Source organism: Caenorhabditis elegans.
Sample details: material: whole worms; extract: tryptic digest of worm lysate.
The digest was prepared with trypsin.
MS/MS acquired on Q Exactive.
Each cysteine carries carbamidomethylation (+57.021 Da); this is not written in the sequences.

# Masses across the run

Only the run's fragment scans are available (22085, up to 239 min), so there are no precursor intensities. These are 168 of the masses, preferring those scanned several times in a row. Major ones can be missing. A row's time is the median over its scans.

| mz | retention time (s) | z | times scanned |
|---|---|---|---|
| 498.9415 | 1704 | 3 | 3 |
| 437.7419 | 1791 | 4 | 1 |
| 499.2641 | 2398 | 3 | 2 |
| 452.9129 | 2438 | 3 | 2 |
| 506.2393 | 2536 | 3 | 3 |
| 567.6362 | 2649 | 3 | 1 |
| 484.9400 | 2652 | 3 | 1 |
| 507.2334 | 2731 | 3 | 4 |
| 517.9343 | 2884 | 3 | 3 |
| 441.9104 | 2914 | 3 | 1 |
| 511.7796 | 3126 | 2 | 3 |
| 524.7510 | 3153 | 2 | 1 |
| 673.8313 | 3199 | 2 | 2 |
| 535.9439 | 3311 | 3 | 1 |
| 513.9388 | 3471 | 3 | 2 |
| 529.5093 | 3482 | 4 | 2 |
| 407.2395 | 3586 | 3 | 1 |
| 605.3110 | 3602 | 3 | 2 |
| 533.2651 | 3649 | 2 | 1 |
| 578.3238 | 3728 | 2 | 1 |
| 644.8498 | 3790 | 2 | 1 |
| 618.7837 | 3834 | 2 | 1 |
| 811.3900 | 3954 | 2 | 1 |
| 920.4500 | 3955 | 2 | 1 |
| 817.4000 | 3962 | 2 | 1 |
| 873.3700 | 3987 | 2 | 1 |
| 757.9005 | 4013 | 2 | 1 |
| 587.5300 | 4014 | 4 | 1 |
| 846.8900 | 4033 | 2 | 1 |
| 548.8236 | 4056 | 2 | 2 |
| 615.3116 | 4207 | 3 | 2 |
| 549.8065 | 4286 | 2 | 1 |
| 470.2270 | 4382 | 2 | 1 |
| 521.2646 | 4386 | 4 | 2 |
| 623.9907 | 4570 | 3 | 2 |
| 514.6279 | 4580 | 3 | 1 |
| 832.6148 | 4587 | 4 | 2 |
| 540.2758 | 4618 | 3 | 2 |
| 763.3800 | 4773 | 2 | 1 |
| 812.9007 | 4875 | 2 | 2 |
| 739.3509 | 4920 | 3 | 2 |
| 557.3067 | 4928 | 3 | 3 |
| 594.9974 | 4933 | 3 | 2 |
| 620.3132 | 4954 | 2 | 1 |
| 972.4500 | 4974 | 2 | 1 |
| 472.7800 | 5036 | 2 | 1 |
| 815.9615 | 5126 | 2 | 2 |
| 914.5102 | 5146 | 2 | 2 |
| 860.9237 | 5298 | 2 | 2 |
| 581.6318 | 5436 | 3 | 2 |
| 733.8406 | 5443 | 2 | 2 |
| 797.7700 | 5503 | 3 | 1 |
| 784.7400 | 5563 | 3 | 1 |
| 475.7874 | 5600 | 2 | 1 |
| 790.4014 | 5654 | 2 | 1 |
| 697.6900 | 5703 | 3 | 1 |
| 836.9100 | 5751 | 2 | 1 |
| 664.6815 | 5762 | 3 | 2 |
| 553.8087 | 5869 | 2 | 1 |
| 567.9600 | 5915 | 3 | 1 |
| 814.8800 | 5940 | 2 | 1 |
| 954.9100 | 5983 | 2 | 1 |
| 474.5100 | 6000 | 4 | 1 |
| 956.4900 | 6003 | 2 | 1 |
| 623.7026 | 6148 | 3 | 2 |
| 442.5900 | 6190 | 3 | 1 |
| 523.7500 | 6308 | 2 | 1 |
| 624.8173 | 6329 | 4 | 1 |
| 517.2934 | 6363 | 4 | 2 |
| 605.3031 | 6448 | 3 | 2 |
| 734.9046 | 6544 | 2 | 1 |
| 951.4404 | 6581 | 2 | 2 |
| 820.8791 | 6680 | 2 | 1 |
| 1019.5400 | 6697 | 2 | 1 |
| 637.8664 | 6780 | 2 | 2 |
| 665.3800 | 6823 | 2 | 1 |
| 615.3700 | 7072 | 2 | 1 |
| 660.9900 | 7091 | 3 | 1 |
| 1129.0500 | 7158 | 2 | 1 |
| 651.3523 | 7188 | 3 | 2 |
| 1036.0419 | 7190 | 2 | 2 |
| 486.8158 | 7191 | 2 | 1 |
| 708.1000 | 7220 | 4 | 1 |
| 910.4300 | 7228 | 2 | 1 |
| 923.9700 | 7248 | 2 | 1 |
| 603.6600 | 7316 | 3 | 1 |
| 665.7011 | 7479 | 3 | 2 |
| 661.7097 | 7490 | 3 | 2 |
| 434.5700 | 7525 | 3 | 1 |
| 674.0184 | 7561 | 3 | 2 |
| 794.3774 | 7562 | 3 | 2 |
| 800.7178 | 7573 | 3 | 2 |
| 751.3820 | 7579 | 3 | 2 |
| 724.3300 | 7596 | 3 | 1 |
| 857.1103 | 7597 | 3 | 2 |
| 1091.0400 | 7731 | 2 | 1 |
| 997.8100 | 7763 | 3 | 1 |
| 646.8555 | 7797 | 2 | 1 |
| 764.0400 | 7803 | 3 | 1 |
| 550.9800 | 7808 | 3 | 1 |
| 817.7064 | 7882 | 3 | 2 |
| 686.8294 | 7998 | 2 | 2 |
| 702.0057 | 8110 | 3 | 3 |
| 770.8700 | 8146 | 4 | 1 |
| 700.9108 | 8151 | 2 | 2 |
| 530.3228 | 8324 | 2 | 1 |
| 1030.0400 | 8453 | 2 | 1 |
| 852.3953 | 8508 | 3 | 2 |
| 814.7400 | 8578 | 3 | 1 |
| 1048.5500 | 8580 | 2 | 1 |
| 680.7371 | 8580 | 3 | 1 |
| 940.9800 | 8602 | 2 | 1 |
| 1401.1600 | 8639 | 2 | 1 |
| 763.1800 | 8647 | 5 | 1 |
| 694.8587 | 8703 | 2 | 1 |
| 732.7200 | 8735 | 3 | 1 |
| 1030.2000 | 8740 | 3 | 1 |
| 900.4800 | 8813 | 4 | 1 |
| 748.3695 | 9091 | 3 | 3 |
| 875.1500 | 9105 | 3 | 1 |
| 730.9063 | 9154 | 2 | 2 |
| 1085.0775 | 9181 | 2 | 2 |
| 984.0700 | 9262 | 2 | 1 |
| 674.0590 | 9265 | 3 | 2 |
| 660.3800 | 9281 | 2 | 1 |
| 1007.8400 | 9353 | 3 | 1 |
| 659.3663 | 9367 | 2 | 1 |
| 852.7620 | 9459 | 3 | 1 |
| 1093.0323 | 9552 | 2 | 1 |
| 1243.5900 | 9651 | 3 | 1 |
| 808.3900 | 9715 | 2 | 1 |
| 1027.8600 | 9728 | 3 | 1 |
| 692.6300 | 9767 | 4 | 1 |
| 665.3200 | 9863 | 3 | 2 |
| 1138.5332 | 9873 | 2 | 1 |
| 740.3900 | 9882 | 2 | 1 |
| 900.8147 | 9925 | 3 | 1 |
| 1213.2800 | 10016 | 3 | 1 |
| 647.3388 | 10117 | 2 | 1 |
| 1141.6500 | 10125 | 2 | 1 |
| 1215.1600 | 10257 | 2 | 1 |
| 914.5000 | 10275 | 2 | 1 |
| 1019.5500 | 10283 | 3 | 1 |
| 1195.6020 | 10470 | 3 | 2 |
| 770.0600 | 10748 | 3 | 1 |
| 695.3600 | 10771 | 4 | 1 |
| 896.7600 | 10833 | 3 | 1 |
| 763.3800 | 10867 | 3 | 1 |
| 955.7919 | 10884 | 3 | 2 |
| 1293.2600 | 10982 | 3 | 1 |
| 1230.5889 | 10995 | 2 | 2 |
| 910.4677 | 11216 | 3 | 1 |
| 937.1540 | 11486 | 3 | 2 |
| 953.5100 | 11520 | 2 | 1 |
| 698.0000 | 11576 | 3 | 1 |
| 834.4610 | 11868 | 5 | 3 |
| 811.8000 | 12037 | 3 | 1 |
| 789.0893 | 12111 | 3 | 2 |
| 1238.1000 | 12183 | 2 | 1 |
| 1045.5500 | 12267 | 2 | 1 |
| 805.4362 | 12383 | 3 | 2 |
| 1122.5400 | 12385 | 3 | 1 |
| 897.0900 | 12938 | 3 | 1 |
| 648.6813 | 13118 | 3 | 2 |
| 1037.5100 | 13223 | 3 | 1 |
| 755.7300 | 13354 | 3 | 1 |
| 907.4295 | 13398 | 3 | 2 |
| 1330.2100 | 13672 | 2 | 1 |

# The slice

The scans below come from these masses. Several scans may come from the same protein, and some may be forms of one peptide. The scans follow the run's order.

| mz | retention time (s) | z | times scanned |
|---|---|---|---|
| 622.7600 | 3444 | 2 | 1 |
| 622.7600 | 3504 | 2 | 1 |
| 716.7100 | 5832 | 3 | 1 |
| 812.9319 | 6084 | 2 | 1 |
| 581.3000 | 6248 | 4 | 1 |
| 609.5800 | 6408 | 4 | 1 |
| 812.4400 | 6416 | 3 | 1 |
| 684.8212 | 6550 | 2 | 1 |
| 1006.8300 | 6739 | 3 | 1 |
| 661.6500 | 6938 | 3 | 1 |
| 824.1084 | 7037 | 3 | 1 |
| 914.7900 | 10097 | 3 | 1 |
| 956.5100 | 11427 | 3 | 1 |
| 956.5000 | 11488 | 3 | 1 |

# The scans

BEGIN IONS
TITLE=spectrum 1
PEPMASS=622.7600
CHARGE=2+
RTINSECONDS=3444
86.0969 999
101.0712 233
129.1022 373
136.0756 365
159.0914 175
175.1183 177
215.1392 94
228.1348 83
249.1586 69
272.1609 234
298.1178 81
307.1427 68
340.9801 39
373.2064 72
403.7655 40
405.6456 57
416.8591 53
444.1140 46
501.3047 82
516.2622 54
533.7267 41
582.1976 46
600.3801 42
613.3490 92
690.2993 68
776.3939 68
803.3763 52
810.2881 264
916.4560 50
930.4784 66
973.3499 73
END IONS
ID: TGIYPMCDCK - 90%
Identified fragments: L/I immonium 86.0969, y1-H2O 129.1022, Y immonium 136.0756, b3 272.1609, y2 307.1427, y6^2 405.6456, y4 582.1976, y6 810.2881, y7 973.3499

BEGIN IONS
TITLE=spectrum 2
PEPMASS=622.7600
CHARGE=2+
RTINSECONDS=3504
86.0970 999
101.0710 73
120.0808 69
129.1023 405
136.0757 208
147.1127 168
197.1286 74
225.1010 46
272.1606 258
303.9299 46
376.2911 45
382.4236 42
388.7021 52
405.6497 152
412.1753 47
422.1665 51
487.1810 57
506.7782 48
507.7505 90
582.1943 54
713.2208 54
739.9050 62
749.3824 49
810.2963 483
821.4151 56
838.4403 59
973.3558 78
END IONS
Same precursor as scan 1. The peaks in common include that scan's b3, y4, y6, y6^2 and y7.
ID: TGIYPMCDCK - 99%
Identified fragments: L/I immonium 86.0970, y1-H2O 129.1023, Y immonium 136.0757, y1 147.1127, b3 272.1606, y6^2 405.6497, y3 422.1665, y7^2 487.1810, y4 582.1943, y6 810.2963, y7 973.3558

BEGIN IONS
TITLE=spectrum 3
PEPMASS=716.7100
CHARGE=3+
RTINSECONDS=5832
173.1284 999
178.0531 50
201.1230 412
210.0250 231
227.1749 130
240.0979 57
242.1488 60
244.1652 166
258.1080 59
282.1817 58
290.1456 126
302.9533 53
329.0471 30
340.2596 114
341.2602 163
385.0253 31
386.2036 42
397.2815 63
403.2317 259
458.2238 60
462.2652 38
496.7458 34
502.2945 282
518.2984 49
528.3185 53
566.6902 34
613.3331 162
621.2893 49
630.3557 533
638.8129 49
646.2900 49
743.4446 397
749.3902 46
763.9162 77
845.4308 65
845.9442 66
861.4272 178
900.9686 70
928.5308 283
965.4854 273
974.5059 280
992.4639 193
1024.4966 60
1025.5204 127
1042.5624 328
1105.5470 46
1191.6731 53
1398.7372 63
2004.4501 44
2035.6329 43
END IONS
ID: unknown

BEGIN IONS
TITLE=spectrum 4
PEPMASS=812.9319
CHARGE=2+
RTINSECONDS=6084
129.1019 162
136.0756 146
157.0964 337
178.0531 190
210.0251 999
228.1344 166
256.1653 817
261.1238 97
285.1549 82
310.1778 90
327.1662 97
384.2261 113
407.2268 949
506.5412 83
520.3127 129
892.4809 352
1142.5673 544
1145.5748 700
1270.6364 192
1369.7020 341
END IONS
ID: GVVVQSYSADVLPYK - 99%
Identified fragments: a2 129.1019, Y immonium 136.0756, b2 157.0964, internal VQ 228.1344, b3 256.1653, internal PY 261.1238, y2 310.1778, y3 407.2268, y4 520.3127, y8 892.4809, y10 1142.5673, y11 1270.6364, y12 1369.7020

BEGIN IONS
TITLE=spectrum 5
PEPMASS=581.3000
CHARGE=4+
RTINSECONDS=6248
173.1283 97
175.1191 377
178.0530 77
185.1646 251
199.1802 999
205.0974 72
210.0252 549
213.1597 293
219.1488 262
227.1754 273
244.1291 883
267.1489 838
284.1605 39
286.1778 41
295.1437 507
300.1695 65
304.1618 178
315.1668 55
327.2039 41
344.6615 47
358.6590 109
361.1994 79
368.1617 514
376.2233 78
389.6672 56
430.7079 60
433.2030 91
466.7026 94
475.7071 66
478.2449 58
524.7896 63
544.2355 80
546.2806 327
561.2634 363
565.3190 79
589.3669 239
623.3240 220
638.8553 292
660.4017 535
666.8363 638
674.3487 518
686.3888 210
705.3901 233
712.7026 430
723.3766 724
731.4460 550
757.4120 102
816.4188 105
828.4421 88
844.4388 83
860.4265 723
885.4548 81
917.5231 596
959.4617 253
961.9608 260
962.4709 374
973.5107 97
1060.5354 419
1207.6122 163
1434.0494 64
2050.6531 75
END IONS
ID: LIATPGHTADHFSLWLQEER with an M+1 precursor - 99%
Identified fragments: y1 175.1191, a2 199.1802, b2 227.1754, internal IAT 286.1778, y2 304.1618, y3 433.2030, y4-NH3 544.2355, y4 561.2634, y5 674.3487, y6 860.4265, y16^2 961.9608, y16^2 isotope 962.4709, y7 973.5107, y8 1060.5354, y9 1207.6122

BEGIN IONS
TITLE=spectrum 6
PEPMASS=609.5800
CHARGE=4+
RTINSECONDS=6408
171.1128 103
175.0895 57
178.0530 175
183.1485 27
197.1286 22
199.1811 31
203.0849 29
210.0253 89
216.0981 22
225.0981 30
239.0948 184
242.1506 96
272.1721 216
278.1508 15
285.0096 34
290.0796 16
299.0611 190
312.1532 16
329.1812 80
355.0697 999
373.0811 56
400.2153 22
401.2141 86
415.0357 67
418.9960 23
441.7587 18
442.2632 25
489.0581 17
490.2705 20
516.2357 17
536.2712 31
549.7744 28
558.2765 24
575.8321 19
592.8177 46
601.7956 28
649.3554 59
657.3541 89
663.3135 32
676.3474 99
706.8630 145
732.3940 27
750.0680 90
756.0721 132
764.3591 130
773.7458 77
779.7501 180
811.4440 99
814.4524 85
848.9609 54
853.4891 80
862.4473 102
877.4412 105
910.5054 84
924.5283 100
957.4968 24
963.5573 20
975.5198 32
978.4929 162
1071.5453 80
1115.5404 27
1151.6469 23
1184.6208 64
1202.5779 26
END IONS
ID: VAAQLRGDVLPLSHTITFDEPR - 99%
Identified fragments: b2 171.1128, b3 242.1506, y2 272.1721, y3 401.2141, y4 516.2357, y9^2 558.2765, y10^2 601.7956, y5 663.3135, y12^2 706.8630, y6 764.3591, b8 811.4440, y7 877.4412, b9 910.5054, y8 978.4929, y9 1115.5404, y10 1202.5779

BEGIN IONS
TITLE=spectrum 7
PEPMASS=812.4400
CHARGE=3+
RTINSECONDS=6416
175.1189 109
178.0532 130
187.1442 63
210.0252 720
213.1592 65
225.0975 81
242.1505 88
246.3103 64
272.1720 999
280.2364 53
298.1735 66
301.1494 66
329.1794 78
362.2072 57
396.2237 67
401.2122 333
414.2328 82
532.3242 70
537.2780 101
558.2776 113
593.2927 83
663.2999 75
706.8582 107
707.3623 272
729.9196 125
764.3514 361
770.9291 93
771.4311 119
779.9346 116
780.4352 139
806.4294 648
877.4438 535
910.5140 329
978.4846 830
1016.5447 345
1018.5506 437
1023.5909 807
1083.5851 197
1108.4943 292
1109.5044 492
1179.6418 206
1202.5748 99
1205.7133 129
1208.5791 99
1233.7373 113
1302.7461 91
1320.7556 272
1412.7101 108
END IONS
The same neutral mass as scan 6, at another charge and at about the same time. The peaks in common include that scan's y3, y5, y6, y7, y8, y9^2, y10 and y12^2.
ID: VAAQLRGDVLPLSHTITFDEPR - 99%
Identified fragments: y1 175.1189, internal VL 213.1592, internal SH 225.0975, b3 242.1505, y2 272.1720, internal PLS 298.1735, internal ITF 362.2072, y3 401.2122, y9^2 558.2776, y5 663.2999, y12^2 706.8582, y6 764.3514, b15-H2O^2 770.9291, b15-NH3^2 771.4311, b15^2 779.9346, b15^2 isotope 780.4352, prec-H2O^3 806.4294, y7 877.4438, b9 910.5140, y8 978.4846, b10 1023.5909, y10 1202.5748, b12 1233.7373, b13-H2O 1302.7461, b13 1320.7556, y12 1412.7101

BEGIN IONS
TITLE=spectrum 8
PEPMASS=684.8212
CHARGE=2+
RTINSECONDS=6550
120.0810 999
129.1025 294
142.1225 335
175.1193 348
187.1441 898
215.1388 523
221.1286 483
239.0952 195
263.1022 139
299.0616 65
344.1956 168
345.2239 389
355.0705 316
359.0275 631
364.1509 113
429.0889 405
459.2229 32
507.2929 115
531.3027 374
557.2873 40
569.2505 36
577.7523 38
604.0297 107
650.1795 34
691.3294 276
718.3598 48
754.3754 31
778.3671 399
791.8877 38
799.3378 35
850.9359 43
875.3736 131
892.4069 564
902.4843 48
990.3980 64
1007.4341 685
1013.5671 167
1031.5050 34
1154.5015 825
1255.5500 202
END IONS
ID: ITFDNSCWGLR - 99%
Identified fragments: F immonium 120.0810, y1 175.1193, a2 187.1441, b2 215.1388, internal FD 263.1022, b3-H2O 344.1956, y3 345.2239, internal TFD 364.1509, b4-H2O 459.2229, y4 531.3027, y9^2 577.7523, y5 691.3294, y6 778.3671, y7-NH3 875.3736, y7 892.4069, y8 1007.4341, y9 1154.5015, y10 1255.5500

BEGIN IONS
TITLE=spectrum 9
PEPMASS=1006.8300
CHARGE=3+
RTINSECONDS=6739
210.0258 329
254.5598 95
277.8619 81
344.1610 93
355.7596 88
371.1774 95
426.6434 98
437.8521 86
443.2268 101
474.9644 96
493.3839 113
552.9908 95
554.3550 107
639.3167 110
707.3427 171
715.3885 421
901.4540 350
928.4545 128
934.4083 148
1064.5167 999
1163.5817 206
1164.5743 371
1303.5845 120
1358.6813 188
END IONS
ID: VLKEHEEITSMDVTNQVYADSPWAVR with an M+1 precursor - 40%; else VLKEHEEITSMDVTN[Deamidated]QVYADSPWAVR - 15%; else VLKEHEEITSMDVTNQ[Deamidated]VYADSPWAVR - 5%
Identified fragments, assuming the first: internal VTNQ 443.2268, y6 715.3885, y8 901.4540, y9 1064.5167, y10 1163.5817

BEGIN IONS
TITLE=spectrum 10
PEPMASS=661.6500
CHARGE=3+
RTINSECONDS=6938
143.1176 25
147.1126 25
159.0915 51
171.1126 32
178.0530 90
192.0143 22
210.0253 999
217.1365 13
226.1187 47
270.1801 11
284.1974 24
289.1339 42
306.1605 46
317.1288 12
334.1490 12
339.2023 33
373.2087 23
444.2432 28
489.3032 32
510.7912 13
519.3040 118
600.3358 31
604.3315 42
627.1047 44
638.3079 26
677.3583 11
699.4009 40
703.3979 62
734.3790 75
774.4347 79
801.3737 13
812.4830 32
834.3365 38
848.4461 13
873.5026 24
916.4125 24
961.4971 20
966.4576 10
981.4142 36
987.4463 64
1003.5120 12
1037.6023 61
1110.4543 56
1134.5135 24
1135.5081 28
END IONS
ID: FHYVDDGFEVAVDGATLK - 90%
Identified fragments: y1 147.1126, y5 489.3032, y6 604.3315, y7 703.3979, y8 774.4347, b7 834.3365, y9 873.5026, b8 981.4142, b9 1110.4543

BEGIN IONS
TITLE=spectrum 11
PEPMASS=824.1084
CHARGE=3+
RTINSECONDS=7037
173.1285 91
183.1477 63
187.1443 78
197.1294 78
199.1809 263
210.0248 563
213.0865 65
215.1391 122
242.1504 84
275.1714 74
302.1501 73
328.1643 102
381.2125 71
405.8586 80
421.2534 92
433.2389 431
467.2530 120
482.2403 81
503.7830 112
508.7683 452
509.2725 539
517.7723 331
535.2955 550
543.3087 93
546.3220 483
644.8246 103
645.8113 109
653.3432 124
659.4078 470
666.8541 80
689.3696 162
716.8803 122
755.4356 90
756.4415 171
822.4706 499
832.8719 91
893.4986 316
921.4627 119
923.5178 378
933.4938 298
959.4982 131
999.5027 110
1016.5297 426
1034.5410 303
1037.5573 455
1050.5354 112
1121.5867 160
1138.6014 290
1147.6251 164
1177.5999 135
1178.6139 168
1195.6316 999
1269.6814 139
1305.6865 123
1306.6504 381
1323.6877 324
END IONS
ID: ILGHNPGPFTLQGTNTYLLGTGAK - 99%
Identified fragments: internal TL-CO 187.1443, internal TL-H2O 197.1294, a2 199.1809, internal TL 215.1391, internal LQ 242.1504, y3 275.1714, internal GPF 302.1501, b4 421.2534, y5 433.2389, b9^2 467.2530, b10-H2O^2 508.7683, b10-H2O^2 isotope 509.2725, b10^2 517.7723, b5 535.2955, y6 546.3220, y13-H2O^2 653.3432, y7 659.4078, b13^2 666.8541, b7 689.3696, y8 822.4706, y9 923.5178, b9 933.4938, y19-H2O^2 959.4982, b10-H2O 1016.5297, b10 1034.5410, y10 1037.5573, y11-NH3 1121.5867, y11 1138.6014, b11 1147.6251, y12-NH3 1178.6139, y12 1195.6316, y13-H2O 1305.6865, y13-NH3 1306.6504, y13 1323.6877

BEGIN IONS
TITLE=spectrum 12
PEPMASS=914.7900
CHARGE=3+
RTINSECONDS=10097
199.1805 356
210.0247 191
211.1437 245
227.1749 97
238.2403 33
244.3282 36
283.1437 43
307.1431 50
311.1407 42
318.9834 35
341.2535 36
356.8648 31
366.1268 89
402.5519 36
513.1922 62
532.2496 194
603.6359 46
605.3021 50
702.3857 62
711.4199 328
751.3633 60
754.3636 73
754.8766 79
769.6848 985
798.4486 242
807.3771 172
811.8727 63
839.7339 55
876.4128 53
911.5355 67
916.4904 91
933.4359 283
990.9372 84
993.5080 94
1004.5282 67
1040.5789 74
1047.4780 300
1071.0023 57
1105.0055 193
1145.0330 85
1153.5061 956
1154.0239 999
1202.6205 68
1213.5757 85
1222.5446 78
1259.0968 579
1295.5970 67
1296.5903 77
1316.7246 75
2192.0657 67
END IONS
ID: IIPLPDLDNEDDLEAVYDEIRER - 90%
Identified fragments: a2 199.1805, b2 227.1749, y5 702.3857, y12^2 754.3636, y13^2 811.8727, y14^2 876.4128, y15^2 933.4359, y16^2 990.9372, y17^2 1047.4780, y18^2 1105.0055, y19-NH3^2 1145.0330, y19^2 1153.5061

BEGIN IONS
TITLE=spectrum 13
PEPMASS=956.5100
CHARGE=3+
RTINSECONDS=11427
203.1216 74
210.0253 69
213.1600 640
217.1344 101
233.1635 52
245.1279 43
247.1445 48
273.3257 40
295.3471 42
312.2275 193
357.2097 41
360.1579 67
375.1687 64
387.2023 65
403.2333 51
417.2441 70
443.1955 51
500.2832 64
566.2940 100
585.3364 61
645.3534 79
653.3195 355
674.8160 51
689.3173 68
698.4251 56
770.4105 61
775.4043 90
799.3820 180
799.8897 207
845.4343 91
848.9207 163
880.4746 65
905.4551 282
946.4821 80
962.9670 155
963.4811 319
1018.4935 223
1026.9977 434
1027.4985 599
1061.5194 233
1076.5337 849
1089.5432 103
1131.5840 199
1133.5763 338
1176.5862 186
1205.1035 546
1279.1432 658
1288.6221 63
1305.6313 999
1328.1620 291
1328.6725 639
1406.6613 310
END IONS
ID: IVVFGSIVQDLVSYTDSFPRPGESVR - 90%
Identified fragments: b2 213.1600, internal FP-CO 217.1344, internal FP 245.1279, internal VF 247.1445, b3 312.2275, internal GSIV 357.2097, internal VVFG 403.2333, y10^2 566.2940, b6-H2O 585.3364, b7-H2O 698.4251, y14^2 799.3820, y14^2 isotope 799.8897, y15^2 848.9207, y16^2 905.4551, y17^2 962.9670, y18-NH3^2 1018.4935, y18^2 1026.9977, y18^2 isotope 1027.4985, y19^2 1076.5337, y10 1131.5840, y21^2 1176.5862, y22^2 1205.1035, y24^2 1328.1620, y24^2 isotope 1328.6725

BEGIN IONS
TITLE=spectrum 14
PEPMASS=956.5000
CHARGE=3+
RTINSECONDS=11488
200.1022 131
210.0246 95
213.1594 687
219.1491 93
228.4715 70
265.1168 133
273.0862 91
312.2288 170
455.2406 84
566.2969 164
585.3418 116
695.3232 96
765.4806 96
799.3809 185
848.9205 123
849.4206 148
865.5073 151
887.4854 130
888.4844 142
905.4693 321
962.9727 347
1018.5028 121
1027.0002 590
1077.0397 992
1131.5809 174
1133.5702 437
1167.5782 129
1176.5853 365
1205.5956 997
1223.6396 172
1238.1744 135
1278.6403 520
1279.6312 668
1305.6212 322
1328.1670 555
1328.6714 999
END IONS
Same precursor as scan 13. Shared peaks include scan 13's y10^2, y14^2, y15^2, y16^2, y17^2, y18^2, y21^2 and y24^2.
ID: IVVFGSIVQDLVSYTDSFPRPGESVR - 90%
Identified fragments: b2 213.1594, internal YT 265.1168, b3 312.2288, y10^2 566.2969, b6-H2O 585.3418, y14^2 799.3809, y15^2 848.9205, y15^2 isotope 849.4206, y16^2 905.4693, y17^2 962.9727, y18-NH3^2 1018.5028, y18^2 1027.0002, y10 1131.5809, y21-H2O^2 1167.5782, y21^2 1176.5853, y23^2 1278.6403, y24^2 1328.1670, y24^2 isotope 1328.6714

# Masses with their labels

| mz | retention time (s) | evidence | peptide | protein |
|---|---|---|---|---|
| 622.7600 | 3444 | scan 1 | TGIYPMCDCK | cisd-3.2 |
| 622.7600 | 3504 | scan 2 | TGIYPMCDCK | cisd-3.2 |
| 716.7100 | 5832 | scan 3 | unknown | - |
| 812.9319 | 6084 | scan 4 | GVVVQSYSADVLPYK | cisd-3.2 |
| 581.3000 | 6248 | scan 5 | LIATPGHTADHFSLWLQEER with an M+1 precursor | Y53F4B.39 |
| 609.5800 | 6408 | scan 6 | VAAQLRGDVLPLSHTITFDEPR | rpl-13 |
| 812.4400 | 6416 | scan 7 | VAAQLRGDVLPLSHTITFDEPR | rpl-13 |
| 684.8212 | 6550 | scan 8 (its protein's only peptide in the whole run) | ITFDNSCWGLR | nspg-7.1 (rests on one peptide) |
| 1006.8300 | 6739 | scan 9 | VLKEHEEITSMDVTNQVYADSPWAVR with an M+1 precursor (only a guess) | Y53F4B.39, if the peptide is right |
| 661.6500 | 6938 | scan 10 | FHYVDDGFEVAVDGATLK | Y53F4B.39 |
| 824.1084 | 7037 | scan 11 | ILGHNPGPFTLQGTNTYLLGTGAK | Y53F4B.39 |
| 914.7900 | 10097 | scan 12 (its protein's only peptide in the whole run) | IIPLPDLDNEDDLEAVYDEIRER | tni-4 (rests on one peptide) |
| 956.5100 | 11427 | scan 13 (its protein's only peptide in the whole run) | IVVFGSIVQDLVSYTDSFPRPGESVR | Ribokinase (Q19133) (rests on one peptide) |
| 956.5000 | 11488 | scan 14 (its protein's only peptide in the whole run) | IVVFGSIVQDLVSYTDSFPRPGESVR | Ribokinase (Q19133) (rests on one peptide) |

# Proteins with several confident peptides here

- Scans 1, 2 and 4: 2 peptides of Iron-binding zinc finger CDGSH type domain-containing protein (cisd-3.2, Q9BKQ9). These scans cover residues 25-39 and 94-103 of its 156 residues.
- Scans 5, 10 and 11: 3 peptides of Beta-lactamase-like protein 2 homolog (Y53F4B.39, Q95Q18). These scans cover residues 20-43 and 117-154 of its 295 residues. Scan 9 may belong here too.